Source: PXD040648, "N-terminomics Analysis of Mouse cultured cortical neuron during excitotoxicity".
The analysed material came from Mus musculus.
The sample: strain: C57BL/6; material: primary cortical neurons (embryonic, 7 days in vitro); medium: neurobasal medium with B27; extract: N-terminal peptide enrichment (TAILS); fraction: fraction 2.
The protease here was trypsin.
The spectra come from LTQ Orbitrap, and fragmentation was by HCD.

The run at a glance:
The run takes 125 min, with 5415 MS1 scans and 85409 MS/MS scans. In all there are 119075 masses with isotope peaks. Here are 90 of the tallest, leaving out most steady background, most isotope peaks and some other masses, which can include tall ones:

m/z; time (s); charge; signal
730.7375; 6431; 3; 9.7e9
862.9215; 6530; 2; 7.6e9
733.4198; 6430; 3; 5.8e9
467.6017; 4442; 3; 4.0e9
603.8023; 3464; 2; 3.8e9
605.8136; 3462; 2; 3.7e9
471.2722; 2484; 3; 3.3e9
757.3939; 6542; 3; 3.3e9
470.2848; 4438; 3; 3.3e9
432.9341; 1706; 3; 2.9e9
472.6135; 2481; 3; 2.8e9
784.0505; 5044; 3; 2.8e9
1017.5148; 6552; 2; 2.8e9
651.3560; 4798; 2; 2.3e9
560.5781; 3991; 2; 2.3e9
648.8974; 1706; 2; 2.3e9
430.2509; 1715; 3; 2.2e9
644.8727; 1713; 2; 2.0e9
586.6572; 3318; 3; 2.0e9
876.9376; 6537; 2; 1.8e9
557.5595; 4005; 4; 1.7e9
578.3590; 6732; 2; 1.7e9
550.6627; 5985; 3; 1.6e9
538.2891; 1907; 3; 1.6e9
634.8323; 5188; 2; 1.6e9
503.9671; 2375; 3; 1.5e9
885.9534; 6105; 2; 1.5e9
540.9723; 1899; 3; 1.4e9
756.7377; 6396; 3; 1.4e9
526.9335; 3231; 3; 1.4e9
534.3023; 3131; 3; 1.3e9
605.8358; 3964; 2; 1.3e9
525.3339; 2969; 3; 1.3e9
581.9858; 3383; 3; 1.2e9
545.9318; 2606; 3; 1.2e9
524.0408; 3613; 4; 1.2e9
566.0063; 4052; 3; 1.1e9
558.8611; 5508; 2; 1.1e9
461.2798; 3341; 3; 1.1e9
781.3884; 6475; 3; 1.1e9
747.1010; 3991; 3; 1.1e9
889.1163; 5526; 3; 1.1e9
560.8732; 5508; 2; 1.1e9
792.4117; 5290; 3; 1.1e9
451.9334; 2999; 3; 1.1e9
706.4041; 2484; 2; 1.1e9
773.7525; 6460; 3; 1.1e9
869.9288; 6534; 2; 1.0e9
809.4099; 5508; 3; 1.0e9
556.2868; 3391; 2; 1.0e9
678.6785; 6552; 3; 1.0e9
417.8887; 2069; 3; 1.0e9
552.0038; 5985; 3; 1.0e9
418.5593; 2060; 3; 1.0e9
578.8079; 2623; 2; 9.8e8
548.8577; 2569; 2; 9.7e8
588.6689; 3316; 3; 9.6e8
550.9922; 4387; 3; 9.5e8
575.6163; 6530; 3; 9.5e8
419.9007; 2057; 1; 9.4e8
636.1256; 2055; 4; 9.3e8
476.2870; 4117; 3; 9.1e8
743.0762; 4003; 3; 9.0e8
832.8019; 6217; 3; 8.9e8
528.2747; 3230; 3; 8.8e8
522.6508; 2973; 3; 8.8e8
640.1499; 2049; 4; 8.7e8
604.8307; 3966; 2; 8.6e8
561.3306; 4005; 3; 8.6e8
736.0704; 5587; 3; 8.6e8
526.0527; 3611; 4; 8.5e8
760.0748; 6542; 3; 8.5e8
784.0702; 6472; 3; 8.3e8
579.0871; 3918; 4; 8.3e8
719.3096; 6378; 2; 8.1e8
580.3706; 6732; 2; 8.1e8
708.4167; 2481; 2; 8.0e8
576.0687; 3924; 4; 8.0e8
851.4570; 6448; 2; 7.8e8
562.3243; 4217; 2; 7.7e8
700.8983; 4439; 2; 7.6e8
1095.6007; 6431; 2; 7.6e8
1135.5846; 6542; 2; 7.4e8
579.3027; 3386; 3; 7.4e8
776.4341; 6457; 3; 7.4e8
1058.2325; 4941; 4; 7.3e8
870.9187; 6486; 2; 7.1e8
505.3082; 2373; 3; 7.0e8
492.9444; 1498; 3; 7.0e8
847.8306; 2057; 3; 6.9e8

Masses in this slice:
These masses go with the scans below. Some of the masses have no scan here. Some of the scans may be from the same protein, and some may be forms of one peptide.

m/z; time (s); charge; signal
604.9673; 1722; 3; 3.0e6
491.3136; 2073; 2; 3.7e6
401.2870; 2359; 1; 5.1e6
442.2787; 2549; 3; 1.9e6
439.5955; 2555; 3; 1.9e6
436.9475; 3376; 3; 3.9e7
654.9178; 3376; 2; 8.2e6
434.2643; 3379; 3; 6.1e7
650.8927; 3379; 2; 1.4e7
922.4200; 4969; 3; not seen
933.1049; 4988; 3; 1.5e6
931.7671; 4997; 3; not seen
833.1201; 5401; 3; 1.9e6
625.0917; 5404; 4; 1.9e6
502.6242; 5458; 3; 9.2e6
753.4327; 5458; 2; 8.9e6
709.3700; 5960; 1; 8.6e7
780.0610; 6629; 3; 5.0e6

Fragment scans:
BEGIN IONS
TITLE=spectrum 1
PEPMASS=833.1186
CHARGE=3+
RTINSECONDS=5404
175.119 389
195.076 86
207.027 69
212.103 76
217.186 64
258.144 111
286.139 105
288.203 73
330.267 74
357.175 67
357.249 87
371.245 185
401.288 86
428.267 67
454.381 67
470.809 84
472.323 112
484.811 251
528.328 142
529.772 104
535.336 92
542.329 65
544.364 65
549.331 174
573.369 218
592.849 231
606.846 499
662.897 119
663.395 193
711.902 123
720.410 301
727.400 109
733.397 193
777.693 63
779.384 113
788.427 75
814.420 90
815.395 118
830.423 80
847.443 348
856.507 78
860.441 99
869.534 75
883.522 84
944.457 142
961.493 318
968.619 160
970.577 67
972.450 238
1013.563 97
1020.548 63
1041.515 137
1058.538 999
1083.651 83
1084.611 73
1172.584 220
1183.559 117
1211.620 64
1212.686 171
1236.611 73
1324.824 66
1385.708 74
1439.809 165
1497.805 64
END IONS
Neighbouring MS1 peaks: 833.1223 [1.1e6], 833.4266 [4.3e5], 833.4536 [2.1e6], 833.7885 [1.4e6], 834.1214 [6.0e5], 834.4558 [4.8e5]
Peptide: DGIADVK[Dimethyl]K[Dimethyl]SLELNPNNC[Carbamidomethyl]TALLR
Est. probability: 0.85
Runners-up: none in contention
Protein: Protein SGT1 homolog (Sugt1, Q9CX34)
Assignments:
y1 175.119
int NP 212.103
a3 258.144
b3 286.139
y2 288.203
b4 357.175
int K[Dimethyl]SL 357.249
y3 401.288
y4 472.323
y9++ 529.772
b10++ 542.329
y5 573.369
b11++ 606.846
b12++ 663.395
b13-NH3++ 711.902
b13++ 720.410
b7 727.400
y6 733.397
y7-NH3 830.423
y7 847.443
b8 883.522
y8-NH3 944.457
y8 961.493
y17++ 1013.563
y9-NH3 1041.515
y9 1058.538
b10 1083.651
y10 1172.584
b11 1212.686
b13 1439.809

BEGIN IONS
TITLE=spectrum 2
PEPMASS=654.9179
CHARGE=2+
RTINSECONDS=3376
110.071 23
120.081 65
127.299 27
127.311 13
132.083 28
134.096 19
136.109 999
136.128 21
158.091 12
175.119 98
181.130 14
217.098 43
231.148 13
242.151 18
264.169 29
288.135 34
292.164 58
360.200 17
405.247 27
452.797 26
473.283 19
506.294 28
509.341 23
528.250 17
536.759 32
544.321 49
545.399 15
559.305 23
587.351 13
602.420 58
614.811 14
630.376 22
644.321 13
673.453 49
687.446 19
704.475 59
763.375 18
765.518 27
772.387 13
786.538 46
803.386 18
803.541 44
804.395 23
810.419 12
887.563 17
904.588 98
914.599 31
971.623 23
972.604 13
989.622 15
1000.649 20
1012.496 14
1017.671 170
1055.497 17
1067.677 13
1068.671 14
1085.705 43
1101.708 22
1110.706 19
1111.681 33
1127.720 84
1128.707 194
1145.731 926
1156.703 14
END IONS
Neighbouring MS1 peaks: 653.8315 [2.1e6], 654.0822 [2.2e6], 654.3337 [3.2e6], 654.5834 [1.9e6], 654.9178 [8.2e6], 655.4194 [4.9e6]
Peptide: [Dimethyl:2H(4)]-MQLTVK[Dimethyl:2H(4)]ALQGR
Est. probability: 0.90
Runners-up: none in contention
Protein: Ubiquitin-like protein 4A (Ubl4a, P21126)
Assignments:
a1 136.109
y1-NH3 158.091
y1 175.119
int QL 242.151
a2 264.169
b2 292.164
y3 360.200
b3 405.247
y8++ 452.797
y4 473.283
b4 506.294
y9++ 509.341
y5 544.321
b5-H2O 587.351
y6-NH3 687.446
y6 704.475
b6 765.518
y7 803.541
y8-NH3 887.563
y8 904.588
y9-NH3 1000.649
y9 1017.671
y10-H2O 1127.720
y10-NH3 1128.707
y10 1145.731

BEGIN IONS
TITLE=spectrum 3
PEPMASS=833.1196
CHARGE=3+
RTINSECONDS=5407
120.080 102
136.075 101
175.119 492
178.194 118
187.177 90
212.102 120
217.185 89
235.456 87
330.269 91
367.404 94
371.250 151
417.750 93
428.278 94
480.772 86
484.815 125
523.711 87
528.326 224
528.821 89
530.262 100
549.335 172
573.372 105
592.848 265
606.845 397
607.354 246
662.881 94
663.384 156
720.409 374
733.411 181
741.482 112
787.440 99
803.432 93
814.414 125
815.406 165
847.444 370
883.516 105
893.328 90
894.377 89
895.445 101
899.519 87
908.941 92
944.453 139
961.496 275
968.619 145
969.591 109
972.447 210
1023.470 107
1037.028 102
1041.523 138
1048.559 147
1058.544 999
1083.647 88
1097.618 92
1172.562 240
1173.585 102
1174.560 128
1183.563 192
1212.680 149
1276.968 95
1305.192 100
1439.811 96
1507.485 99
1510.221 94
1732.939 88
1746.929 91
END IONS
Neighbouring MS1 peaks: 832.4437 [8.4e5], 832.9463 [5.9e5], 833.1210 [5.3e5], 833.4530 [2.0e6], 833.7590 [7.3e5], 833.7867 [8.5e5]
Peptide: DGIADVK[Dimethyl]K[Dimethyl]SLELNPNNC[Carbamidomethyl]TALLR
Est. probability: 0.35
Runners-up: none in contention
Protein: Protein SGT1 homolog (Sugt1, Q9CX34), if the peptide is right
Assignments:
y1 175.119
int NP 212.102
y5 573.372
b11++ 606.845
b12++ 663.384
b13++ 720.409
y6 733.411
y7 847.444
b8 883.516
y8-NH3 944.453
y8 961.496
y9-NH3 1041.523
y9 1058.544
b10 1083.647
y19-H2O++ 1097.618
y10 1172.562
b11 1212.680
b13 1439.811
b16-H2O 1746.929

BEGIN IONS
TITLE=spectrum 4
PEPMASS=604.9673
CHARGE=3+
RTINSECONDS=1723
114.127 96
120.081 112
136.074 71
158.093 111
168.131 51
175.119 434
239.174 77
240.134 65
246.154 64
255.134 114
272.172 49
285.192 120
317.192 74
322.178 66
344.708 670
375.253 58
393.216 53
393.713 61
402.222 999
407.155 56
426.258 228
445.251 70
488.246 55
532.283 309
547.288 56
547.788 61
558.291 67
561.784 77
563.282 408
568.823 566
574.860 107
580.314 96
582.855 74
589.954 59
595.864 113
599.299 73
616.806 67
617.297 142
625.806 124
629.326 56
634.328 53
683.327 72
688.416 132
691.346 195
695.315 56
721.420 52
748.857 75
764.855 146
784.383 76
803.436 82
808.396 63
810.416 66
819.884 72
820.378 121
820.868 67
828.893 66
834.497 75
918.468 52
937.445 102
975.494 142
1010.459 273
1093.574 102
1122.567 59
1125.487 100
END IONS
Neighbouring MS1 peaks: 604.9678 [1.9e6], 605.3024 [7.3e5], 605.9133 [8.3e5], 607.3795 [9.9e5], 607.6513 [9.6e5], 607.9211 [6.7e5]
Peptide: K[Dimethyl]QYDQFGDDK[Dimethyl]SQAAR
Est. probability: 0.85
Runners-up: none in contention
Protein: DnaJ homolog subfamily B member 12 (Dnajb12, Q9QYI4)
Assignments:
immonium F 120.081
immonium Y 136.074
y1-NH3 158.093
y1 175.119
y2 246.154
b2 285.192
y3 317.192
y6++ 344.708
y7-H2O++ 393.216
y7-NH3++ 393.713
y7++ 402.222
int QYD 407.155
y4 445.251
y9++ 488.246
y5 532.283
y10++ 561.784
b4 563.282
parent-NH3+++ 599.299
y11-H2O++ 616.806
y11-NH3++ 617.297
y11++ 625.806
y12++ 683.327
y6 688.416
b5 691.346
b12++ 748.857
y13++ 764.855
b13++ 784.383
y7 803.436
b14++ 819.884
y14-NH3++ 820.378
y14++ 828.893
y8 918.468
y9 975.494
b8 1010.459
y10 1122.567
b9 1125.487

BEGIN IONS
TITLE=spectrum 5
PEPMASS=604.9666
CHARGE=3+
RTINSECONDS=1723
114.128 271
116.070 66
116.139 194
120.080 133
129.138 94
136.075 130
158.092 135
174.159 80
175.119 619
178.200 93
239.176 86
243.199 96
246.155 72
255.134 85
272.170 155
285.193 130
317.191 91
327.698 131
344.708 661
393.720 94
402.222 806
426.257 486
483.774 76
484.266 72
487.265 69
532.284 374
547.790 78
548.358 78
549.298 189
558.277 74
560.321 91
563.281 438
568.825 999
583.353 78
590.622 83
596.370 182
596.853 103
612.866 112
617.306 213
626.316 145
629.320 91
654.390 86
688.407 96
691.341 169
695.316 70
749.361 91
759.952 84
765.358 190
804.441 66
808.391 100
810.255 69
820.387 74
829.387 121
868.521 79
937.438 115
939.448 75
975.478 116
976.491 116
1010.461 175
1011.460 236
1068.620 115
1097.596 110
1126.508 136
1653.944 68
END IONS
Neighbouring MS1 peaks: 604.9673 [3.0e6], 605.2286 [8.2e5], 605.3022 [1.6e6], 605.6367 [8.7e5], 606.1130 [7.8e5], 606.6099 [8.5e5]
Same precursor as scan 4 and at about the same time. Shared peaks include that scan's y1, y2, y3, y5, y6, y6++, y7++ and y9.
Peptide: K[Dimethyl]QYDQFGDDK[Dimethyl]SQAAR
Est. probability: 0.85
Runners-up: none in contention
Protein: DnaJ homolog subfamily B member 12 (Dnajb12, Q9QYI4)
Assignments:
immonium F 120.080
a1 129.138
immonium Y 136.075
y1-NH3 158.092
y1 175.119
y2 246.155
b2 285.193
y3 317.191
y6++ 344.708
y7++ 402.222
y5 532.284
b4 563.281
y6 688.407
b5 691.341
b6-H2O 820.387
y9 975.478
b8 1010.461

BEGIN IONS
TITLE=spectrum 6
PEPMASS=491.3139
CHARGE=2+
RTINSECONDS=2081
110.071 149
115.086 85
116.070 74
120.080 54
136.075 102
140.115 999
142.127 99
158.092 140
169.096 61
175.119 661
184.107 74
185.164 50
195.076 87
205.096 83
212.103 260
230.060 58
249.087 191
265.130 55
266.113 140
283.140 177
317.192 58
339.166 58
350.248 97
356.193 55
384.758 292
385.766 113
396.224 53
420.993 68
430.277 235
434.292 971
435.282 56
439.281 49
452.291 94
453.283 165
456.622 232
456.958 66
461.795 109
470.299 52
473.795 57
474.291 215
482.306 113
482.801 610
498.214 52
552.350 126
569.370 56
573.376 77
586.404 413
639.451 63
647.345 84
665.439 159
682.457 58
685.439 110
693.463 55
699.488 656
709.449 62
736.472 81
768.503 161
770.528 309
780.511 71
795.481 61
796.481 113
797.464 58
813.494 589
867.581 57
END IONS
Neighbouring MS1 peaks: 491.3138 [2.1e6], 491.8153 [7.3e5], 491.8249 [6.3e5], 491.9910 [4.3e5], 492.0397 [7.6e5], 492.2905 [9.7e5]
Peptide: NPALK[Dimethyl]LAAR
Est. probability: 0.90
Runners-up: none in contention
Protein: Neurochondrin (Ncdn, Q9Z0E0)
Assignments:
y1-NH3 158.092
int PA 169.096
y1 175.119
a2 184.107
b2-NH3 195.076
b2 212.103
b3-H2O 265.130
b3-NH3 266.113
b3 283.140
y3 317.192
y6++ 350.248
y7++ 385.766
b4 396.224
y4 430.277
y8++ 434.292
parent-H2O++ 482.306
parent-NH3++ 482.801
b5 552.350
y5 586.404
b6 665.439
y6-NH3 682.457
y6 699.488
b7 736.472
y7 770.528
y8 867.581

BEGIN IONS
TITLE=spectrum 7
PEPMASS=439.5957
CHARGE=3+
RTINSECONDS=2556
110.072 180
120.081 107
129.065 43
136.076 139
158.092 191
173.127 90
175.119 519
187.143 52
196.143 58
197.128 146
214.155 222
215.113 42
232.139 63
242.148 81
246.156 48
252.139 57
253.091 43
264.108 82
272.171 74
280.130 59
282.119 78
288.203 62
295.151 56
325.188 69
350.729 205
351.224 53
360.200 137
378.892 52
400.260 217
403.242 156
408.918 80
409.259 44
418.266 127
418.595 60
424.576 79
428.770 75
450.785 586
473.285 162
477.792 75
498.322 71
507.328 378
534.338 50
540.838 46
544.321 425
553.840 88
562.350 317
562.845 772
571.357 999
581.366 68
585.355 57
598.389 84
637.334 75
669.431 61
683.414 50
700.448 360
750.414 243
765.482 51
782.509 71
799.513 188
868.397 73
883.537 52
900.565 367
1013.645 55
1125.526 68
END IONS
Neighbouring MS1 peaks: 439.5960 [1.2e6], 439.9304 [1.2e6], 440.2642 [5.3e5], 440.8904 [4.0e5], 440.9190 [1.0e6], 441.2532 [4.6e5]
Relative to scan 2, the neutral mass is about 7.94 Da heavier. Recurring here: that scan's y1, y3, y4 and y5.
Peptide: [Dimethyl]-M[Oxidation]QLTVK[Dimethyl]ALQGR
Est. probability: 0.90
Runners-up: none in contention
Protein: Ubiquitin-like protein 4A (Ubl4a, P21126)
Assignments:
y1-NH3 158.092
y1 175.119
int QL-CO 214.155
y2-NH3 215.113
y2 232.139
int QL 242.148
y6++ 350.729
y3 360.200
y7++ 400.260
parent-CH4SO+++ 418.266
y8++ 450.785
y4 473.285
y9-H2O++ 498.322
y9++ 507.328
y5 544.321
y10-H2O++ 562.350
y10-NH3++ 562.845
y10++ 571.357
y6-NH3 683.414
y6 700.448
y7 799.513
y8-NH3 883.537
y8 900.565
y9 1013.645

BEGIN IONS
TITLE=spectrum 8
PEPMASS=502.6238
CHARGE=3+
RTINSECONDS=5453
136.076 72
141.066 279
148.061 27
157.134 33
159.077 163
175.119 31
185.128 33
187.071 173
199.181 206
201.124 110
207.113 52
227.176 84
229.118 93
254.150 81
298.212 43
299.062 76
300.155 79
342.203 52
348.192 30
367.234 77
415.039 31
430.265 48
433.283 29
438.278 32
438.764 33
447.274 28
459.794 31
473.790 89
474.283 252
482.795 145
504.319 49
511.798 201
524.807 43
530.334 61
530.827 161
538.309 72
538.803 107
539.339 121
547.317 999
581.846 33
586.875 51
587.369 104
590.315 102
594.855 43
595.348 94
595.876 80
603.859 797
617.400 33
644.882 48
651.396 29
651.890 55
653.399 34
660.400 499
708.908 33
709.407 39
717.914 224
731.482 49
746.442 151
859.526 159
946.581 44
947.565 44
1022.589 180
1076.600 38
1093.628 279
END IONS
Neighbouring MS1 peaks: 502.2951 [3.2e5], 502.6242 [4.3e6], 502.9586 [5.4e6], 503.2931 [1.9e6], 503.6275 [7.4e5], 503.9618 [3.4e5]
Peptide: ADLIAYLK[Dimethyl]K[Dimethyl]ATNE
Est. probability: 0.90
Runners-up: none in contention
Protein: Cytochrome c, somatic (Cycs, P62897)
Assignments:
immonium Y 136.076
y1 148.061
int IA-CO 157.134
a2 159.077
int IA 185.128
b2 187.071
int LI-CO 199.181
int DL-CO 201.124
int LI 227.176
int DL 229.118
int LIA 298.212
b3 300.155
int DLI 342.203
int IAY 348.192
y7++ 430.265
int YLK[Dimethyl] 433.283
int AYLK[Dimethyl] 504.319
y8++ 511.798
y9-H2O++ 538.309
y9-NH3++ 538.803
y9++ 547.317
y5 590.315
y10-H2O++ 594.855
y10-NH3++ 595.348
y10++ 603.859
y11-H2O++ 651.396
y11-NH3++ 651.890
y11++ 660.400
y12-H2O++ 708.908
y12-NH3++ 709.407
y12++ 717.914
y6 746.442
y7 859.526
y8 1022.589
y9-NH3 1076.600
y9 1093.628

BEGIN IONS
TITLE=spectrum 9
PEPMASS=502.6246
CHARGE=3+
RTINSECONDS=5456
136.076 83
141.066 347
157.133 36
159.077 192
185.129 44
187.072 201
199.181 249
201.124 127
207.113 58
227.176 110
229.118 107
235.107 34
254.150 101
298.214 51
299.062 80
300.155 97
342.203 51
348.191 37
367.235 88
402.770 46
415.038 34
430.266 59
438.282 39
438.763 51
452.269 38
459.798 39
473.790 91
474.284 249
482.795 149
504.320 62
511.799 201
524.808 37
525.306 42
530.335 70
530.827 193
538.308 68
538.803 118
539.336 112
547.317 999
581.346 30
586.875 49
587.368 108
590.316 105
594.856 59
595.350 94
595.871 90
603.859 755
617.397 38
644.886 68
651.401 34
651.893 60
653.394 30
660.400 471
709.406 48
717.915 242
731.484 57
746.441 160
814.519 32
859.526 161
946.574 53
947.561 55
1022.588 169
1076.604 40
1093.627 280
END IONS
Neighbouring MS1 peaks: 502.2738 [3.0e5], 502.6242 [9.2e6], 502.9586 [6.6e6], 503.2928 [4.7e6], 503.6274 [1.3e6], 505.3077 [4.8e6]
Same precursor as scan 8 and at about the same time. Recurring here: that scan's y7++, y8, y8++, y9, y9++, y10++, y11++ and y12++.
Peptide: ADLIAYLK[Dimethyl]K[Dimethyl]ATNE
Est. probability: 0.90
Runners-up: none in contention
Protein: Cytochrome c, somatic (Cycs, P62897)
Assignments:
immonium Y 136.076
int IA-CO 157.133
a2 159.077
int IA 185.129
b2 187.072
int LI-CO 199.181
int DL-CO 201.124
int AY-CO 207.113
int LI 227.176
int DL 229.118
int AY 235.107
int LIA 298.214
b3 300.155
int DLI 342.203
int IAY 348.191
y7++ 430.266
int AYLK[Dimethyl] 504.320
y8++ 511.799
y9-H2O++ 538.308
y9-NH3++ 538.803
y9++ 547.317
y5 590.316
y10-H2O++ 594.856
y10-NH3++ 595.350
y10++ 603.859
y11-H2O++ 651.401
y11-NH3++ 651.893
y11++ 660.400
y12-NH3++ 709.406
y12++ 717.915
y6 746.441
y7 859.526
y8 1022.588
y9-NH3 1076.604
y9 1093.627

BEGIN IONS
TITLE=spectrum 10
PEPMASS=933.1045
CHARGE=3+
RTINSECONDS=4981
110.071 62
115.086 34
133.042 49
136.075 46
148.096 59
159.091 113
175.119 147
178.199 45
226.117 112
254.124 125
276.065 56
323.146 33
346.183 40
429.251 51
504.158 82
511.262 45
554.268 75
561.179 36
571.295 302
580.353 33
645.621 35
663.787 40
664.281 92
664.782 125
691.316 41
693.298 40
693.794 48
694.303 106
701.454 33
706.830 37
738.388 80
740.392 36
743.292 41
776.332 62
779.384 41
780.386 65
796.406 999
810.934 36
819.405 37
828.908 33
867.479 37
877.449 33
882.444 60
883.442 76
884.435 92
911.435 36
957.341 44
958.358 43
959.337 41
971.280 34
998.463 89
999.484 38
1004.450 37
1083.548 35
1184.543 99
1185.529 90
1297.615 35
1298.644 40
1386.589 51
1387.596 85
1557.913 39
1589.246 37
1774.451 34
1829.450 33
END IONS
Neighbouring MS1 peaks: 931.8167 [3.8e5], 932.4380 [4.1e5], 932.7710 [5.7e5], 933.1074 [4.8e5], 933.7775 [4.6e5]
Peptide: [Dimethyl:2H(4)]-NRQPPDSGPMC[Carbamidomethyl]DLLWSDPQPQNGR
Est. probability: 0.40
Runners-up: none in contention
Protein: Serine/threonine-protein phosphatase 5 (Ppp5c, Q60676), if the peptide is right
Assignments:
immonium C(cam) 133.042
immonium W 159.091
y1 175.119
int QP 226.117
int C[Carbamidomethyl]D 276.065
y3 346.183
int PMC[Carbamidomethyl]D 504.158
y5-NH3 554.268
y5 571.295
b12++ 694.303
b6 740.392
y7-NH3 779.384
y7 796.406
b8 884.435
y8 911.435
y9 998.463
y10 1184.543
y11 1297.615
b12 1387.596

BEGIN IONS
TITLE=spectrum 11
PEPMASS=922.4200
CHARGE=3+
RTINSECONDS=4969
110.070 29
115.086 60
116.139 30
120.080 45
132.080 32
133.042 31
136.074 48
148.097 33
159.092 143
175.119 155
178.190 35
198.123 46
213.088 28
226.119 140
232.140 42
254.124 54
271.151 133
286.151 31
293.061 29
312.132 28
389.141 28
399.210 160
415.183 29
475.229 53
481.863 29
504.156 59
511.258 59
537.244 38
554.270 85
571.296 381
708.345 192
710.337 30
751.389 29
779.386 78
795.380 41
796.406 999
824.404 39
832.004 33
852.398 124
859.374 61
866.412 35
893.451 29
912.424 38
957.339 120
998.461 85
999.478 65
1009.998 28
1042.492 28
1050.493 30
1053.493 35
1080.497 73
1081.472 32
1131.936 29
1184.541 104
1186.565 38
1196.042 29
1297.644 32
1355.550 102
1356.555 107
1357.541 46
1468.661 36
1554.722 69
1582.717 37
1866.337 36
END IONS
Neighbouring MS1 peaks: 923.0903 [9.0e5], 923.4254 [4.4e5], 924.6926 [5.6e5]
Peptide: NRQPPDSGPMC[Carbamidomethyl]DLLWSDPQPQNGR
Est. probability: 0.99
Runners-up: none in contention
Protein: Serine/threonine-protein phosphatase 5 (Ppp5c, Q60676)
Assignments:
immonium C(cam) 133.042
immonium W 159.092
y1 175.119
int QP-CO 198.123
int PD 213.088
int QP 226.119
y2 232.140
b2-NH3 254.124
b2 271.151
y5++ 286.151
b3 399.210
b9++ 475.229
int PMC[Carbamidomethyl]D 504.156
y5-NH3 554.270
y5 571.296
b6 708.345
y7-NH3 779.386
b7 795.380
y7 796.406
a8 824.404
b8 852.398
y9 998.461
b10 1080.497
y10 1184.541
y11 1297.644
b12 1355.550
b12 13C 1356.555

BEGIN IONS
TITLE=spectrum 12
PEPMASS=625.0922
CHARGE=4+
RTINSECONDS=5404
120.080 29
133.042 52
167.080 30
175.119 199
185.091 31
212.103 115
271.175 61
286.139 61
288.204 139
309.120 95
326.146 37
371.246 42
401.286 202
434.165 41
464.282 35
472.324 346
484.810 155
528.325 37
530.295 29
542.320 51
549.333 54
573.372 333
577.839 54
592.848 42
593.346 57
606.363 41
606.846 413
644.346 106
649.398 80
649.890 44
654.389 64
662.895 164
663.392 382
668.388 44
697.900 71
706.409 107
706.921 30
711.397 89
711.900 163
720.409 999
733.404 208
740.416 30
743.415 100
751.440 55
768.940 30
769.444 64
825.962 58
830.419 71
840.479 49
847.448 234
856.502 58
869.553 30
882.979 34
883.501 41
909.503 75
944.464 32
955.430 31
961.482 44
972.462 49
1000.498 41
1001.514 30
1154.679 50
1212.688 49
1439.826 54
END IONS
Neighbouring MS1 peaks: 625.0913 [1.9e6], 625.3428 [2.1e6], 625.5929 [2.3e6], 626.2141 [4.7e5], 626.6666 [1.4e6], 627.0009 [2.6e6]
The same neutral mass as scan 1, at another charge and at about the same time. Shared peaks include scan 1's y1, y2, y3, y4, y5, y6, y7 and y8.
Peptide: DGIADVK[Dimethyl]K[Dimethyl]SLELNPNNC[Carbamidomethyl]TALLR
Est. probability: 0.80
Runners-up: none in contention
Protein: Protein SGT1 homolog (Sugt1, Q9CX34), if the peptide is right
Assignments:
immonium C(cam) 133.042
y1 175.119
int NP 212.103
y2-NH3 271.175
b3 286.139
y2 288.204
int NPN 326.146
y3 401.286
y4 472.324
b10++ 542.320
y5 573.372
b11++ 606.846
b12-H2O++ 654.389
b12++ 663.392
b13-H2O++ 711.397
b13-NH3++ 711.900
b13++ 720.409
y6 733.404
b14++ 768.940
b15++ 825.962
y7-NH3 830.419
y7 847.448
b16++ 882.979
y8-NH3 944.464
y8 961.482
b11 1212.688
b13 1439.826

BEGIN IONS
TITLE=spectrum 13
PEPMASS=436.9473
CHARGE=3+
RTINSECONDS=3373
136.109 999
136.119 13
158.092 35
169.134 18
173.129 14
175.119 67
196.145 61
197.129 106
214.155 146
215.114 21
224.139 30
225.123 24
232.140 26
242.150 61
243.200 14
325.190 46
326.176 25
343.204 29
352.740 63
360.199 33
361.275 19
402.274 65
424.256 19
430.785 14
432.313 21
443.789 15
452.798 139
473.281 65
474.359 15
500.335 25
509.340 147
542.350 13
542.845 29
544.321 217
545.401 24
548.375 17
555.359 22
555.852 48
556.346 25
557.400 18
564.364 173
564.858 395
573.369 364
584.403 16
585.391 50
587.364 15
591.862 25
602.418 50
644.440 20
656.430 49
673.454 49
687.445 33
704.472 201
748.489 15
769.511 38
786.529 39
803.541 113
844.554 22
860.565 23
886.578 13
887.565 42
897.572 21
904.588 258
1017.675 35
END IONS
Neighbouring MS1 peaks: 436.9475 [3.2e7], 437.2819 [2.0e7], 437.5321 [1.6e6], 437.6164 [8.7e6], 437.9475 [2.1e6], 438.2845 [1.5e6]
The same neutral mass as scan 2, at another charge and at about the same time. Recurring here: scan 2's y4, y5, y6, y7, y8, y8++, y9 and y9++.
Peptide: [Dimethyl:2H(4)]-MQLTVK[Dimethyl:2H(4)]ALQGR
Est. probability: 0.90
Runners-up: none in contention
Protein: Ubiquitin-like protein 4A (Ubl4a, P21126)
Assignments:
a1 136.109
y1-NH3 158.092
y1 175.119
int QL-CO 214.155
y2-NH3 215.114
y2 232.140
int QL 242.150
y6++ 352.740
y3 360.199
int TVK[Dimethyl:2H(4)] 361.275
y7++ 402.274
int TVK[Dimethyl:2H(4)]A 432.313
y8-H2O++ 443.789
y8++ 452.798
y4 473.281
int LTVK[Dimethyl:2H(4)] 474.359
y9-H2O++ 500.335
y9++ 509.340
y5 544.321
y10-H2O++ 564.364
y10-NH3++ 564.858
y10++ 573.369
y6-NH3 687.445
y6 704.472
b6-NH3 748.489
y7 803.541
y8-H2O 886.578
y8-NH3 887.565
y8 904.588
y9 1017.675

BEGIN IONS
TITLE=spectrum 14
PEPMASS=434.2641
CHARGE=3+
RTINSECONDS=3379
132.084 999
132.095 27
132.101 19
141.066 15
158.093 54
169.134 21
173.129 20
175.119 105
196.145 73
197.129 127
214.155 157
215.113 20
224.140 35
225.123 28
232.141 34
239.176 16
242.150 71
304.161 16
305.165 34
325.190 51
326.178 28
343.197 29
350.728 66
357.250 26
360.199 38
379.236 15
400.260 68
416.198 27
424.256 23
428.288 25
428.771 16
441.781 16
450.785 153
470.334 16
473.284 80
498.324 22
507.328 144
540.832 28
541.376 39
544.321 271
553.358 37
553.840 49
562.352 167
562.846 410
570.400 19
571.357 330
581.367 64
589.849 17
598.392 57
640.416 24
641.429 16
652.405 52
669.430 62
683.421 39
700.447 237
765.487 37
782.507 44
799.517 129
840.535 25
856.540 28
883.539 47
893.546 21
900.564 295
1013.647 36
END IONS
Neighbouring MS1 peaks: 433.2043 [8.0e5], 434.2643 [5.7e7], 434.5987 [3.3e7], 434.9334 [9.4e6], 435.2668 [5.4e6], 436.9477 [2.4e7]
Against scan 7, the neutral mass is about 15.99 Da lighter. The peaks in common include that scan's y6++, y7, y7++, y8, y8++, y9, y9++ and y10++.
Peptide: [Dimethyl]-MQLTVK[Dimethyl]ALQGR
Est. probability: 0.90
Runners-up: none in contention
Protein: Ubiquitin-like protein 4A (Ubl4a, P21126)
Assignments:
a1 132.084
y1-NH3 158.093
y1 175.119
int QL-CO 214.155
y2-NH3 215.113
y2 232.141
int QL 242.150
int QLT-H2O 325.190
int QLT 343.197
y6++ 350.728
int TVK[Dimethyl] 357.250
y3 360.199
b6++ 379.236
y7++ 400.260
int TVK[Dimethyl]A 428.288
y8-H2O++ 441.781
y8++ 450.785
int LTVK[Dimethyl] 470.334
y4 473.284
y9-H2O++ 498.324
y9++ 507.328
y5 544.321
y10-H2O++ 562.352
y10-NH3++ 562.846
y10++ 571.357
y6-NH3 683.421
y6 700.447
y7 799.517
y8-NH3 883.539
y8 900.564
y9 1013.647

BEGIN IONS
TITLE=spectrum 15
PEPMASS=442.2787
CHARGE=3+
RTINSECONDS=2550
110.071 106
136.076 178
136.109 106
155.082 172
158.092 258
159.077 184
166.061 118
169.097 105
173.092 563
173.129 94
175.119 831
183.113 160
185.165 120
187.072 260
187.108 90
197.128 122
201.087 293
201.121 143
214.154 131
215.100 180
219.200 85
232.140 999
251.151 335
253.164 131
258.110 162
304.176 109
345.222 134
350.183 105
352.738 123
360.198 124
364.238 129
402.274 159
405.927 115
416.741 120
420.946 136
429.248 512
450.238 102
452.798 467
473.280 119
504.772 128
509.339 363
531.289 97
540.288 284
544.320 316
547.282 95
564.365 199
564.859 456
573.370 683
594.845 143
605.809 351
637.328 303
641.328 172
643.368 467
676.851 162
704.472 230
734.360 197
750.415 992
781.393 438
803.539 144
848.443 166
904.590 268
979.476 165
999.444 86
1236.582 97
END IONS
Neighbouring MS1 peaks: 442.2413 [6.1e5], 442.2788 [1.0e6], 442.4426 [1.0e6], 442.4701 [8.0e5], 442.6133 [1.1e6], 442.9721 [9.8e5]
Compared with scan 2, this peptide measures about 15.99 Da heavier. Recurring here: scan 2's y3, y4, y5, y6, y7, y8, y8++ and y9++.
Peptide: [Dimethyl:2H(4)]-M[Oxidation]QLTVK[Dimethyl:2H(4)]ALQGR
Est. probability: 0.90
Runners-up: none in contention
Protein: Ubiquitin-like protein 4A (Ubl4a, P21126)
Assignments:
y1-NH3 158.092
y1 175.119
y2 232.140
y6++ 352.738
y3 360.198
y7++ 402.274
parent-CH4SO+++ 420.946
y8++ 452.798
y4 473.280
y9++ 509.339
y5 544.320
y10-H2O++ 564.365
y10-NH3++ 564.859
y10++ 573.370
y6 704.472
y7 803.539
y8 904.590

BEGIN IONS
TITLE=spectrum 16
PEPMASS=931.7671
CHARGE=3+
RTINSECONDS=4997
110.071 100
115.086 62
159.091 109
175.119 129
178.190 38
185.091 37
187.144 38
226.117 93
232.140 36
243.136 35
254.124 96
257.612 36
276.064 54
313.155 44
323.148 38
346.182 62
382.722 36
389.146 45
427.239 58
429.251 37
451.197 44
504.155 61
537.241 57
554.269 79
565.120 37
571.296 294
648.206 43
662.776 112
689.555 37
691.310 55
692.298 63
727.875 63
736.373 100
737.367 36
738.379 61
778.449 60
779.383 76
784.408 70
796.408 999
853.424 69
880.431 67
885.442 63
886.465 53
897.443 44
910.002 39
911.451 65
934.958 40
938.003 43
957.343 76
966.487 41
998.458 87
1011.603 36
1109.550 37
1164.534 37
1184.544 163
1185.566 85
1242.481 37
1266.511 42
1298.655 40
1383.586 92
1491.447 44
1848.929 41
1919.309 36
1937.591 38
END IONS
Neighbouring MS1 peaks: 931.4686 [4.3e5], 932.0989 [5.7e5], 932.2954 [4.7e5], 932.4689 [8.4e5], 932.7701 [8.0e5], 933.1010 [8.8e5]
Peptide: unassigned

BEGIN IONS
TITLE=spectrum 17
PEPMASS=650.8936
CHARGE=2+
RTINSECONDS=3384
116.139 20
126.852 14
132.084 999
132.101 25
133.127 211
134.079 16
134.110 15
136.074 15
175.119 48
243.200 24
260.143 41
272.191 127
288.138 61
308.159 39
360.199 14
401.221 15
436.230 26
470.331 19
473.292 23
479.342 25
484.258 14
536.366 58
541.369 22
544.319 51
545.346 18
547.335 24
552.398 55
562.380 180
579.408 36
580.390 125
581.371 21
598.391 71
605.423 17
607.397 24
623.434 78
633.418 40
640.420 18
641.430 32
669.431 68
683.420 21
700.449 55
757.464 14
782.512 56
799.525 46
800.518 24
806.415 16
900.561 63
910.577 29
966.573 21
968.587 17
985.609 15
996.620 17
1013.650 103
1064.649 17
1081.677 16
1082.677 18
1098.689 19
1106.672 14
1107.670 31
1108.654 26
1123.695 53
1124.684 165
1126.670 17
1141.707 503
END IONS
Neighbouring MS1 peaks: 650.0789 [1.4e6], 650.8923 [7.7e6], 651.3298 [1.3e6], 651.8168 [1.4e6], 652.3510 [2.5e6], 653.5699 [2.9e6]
Same neutral mass as scan 14, at another charge and at about the same time. Shared peaks include scan 14's y1, y3, y5, y6, y7, y8 and y9.
Peptide: [Dimethyl]-MQLTVK[Dimethyl]ALQGR
Est. probability: 0.90
Runners-up: none in contention
Protein: Ubiquitin-like protein 4A (Ubl4a, P21126)
Assignments:
a1 132.084
y1 175.119
a2 260.143
b2 288.138
y3 360.199
b3 401.221
b4-H2O 484.258
y5 544.319
y6-NH3 683.420
y6 700.449
b6 757.464
y7 799.525
y8 900.561
y9-NH3 996.620
y9 1013.650
b10-H2O 1108.654
y10-H2O 1123.695
y10-NH3 1124.684
b10 1126.670
y10 1141.707

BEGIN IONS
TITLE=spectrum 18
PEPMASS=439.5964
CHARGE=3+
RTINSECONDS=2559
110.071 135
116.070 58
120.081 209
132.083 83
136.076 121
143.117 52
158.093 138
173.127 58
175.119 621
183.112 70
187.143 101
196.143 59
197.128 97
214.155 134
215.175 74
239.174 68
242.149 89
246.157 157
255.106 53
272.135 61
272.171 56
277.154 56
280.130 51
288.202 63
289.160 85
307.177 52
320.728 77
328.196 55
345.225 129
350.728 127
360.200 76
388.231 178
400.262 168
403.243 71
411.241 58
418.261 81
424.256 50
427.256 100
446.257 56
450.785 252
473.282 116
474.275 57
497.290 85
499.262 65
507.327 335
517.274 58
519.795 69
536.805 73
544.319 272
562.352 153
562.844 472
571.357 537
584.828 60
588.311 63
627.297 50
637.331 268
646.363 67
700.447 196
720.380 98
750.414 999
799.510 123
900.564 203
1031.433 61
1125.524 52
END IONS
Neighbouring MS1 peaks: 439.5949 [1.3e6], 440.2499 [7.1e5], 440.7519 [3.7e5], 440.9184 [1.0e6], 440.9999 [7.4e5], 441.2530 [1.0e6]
Same precursor as scan 7 and at about the same time. The peaks in common include that scan's y6, y6++, y7, y7++, y8, y8++, y9++ and y10++.
Peptide: [Dimethyl]-M[Oxidation]QLTVK[Dimethyl]ALQGR
Est. probability: 0.90
Runners-up: none in contention
Protein: Ubiquitin-like protein 4A (Ubl4a, P21126)
Assignments:
y1-NH3 158.093
y1 175.119
int QL-CO 214.155
int QL 242.149
y6++ 350.728
y3 360.200
y7++ 400.262
parent-CH4SO+++ 418.261
y8++ 450.785
y4 473.282
y9++ 507.327
y5 544.319
y10-H2O++ 562.352
y10-NH3++ 562.844
y10++ 571.357
y6 700.447
y7 799.510
y8 900.564

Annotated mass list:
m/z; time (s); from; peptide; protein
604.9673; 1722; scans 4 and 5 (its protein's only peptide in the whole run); K[Dimethyl]QYDQFGDDK[Dimethyl]SQAAR; Dnajb12 (rests on one peptide)
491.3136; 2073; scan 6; NPALK[Dimethyl]LAAR; Ncdn
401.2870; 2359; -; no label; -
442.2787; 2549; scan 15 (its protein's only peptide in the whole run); [Dimethyl:2H(4)]-M[Oxidation]QLTVK[Dimethyl:2H(4)]ALQGR; Ubl4a (rests on one peptide)
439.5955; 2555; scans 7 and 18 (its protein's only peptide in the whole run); [Dimethyl]-M[Oxidation]QLTVK[Dimethyl]ALQGR; Ubl4a (rests on one peptide)
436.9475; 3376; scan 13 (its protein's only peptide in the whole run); [Dimethyl:2H(4)]-MQLTVK[Dimethyl:2H(4)]ALQGR; Ubl4a (rests on one peptide)
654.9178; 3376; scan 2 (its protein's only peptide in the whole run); [Dimethyl:2H(4)]-MQLTVK[Dimethyl:2H(4)]ALQGR; Ubl4a (rests on one peptide)
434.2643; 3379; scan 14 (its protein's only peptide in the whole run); [Dimethyl]-MQLTVK[Dimethyl]ALQGR; Ubl4a (rests on one peptide)
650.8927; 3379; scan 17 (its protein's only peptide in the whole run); [Dimethyl]-MQLTVK[Dimethyl]ALQGR; Ubl4a (rests on one peptide)
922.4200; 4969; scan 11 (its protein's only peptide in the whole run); NRQPPDSGPMC[Carbamidomethyl]DLLWSDPQPQNGR; Ppp5c (rests on one peptide)
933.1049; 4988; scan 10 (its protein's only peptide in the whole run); [Dimethyl:2H(4)]-NRQPPDSGPMC[Carbamidomethyl]DLLWSDPQPQNGR (only a guess); Ppp5c, if the peptide is right (rests on one peptide)
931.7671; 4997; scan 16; no label; -
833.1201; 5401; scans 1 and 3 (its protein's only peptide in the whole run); DGIADVK[Dimethyl]K[Dimethyl]SLELNPNNC[Carbamidomethyl]TALLR; Sugt1 (rests on one peptide)
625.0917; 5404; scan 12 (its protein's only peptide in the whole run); DGIADVK[Dimethyl]K[Dimethyl]SLELNPNNC[Carbamidomethyl]TALLR (uncertain); Sugt1, if the peptide is right (rests on one peptide)
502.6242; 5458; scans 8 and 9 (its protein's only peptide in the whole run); ADLIAYLK[Dimethyl]K[Dimethyl]ATNE; Cycs (rests on one peptide)
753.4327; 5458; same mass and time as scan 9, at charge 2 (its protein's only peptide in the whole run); ADLIAYLK[Dimethyl]K[Dimethyl]ATNE; Cycs (rests on one peptide)
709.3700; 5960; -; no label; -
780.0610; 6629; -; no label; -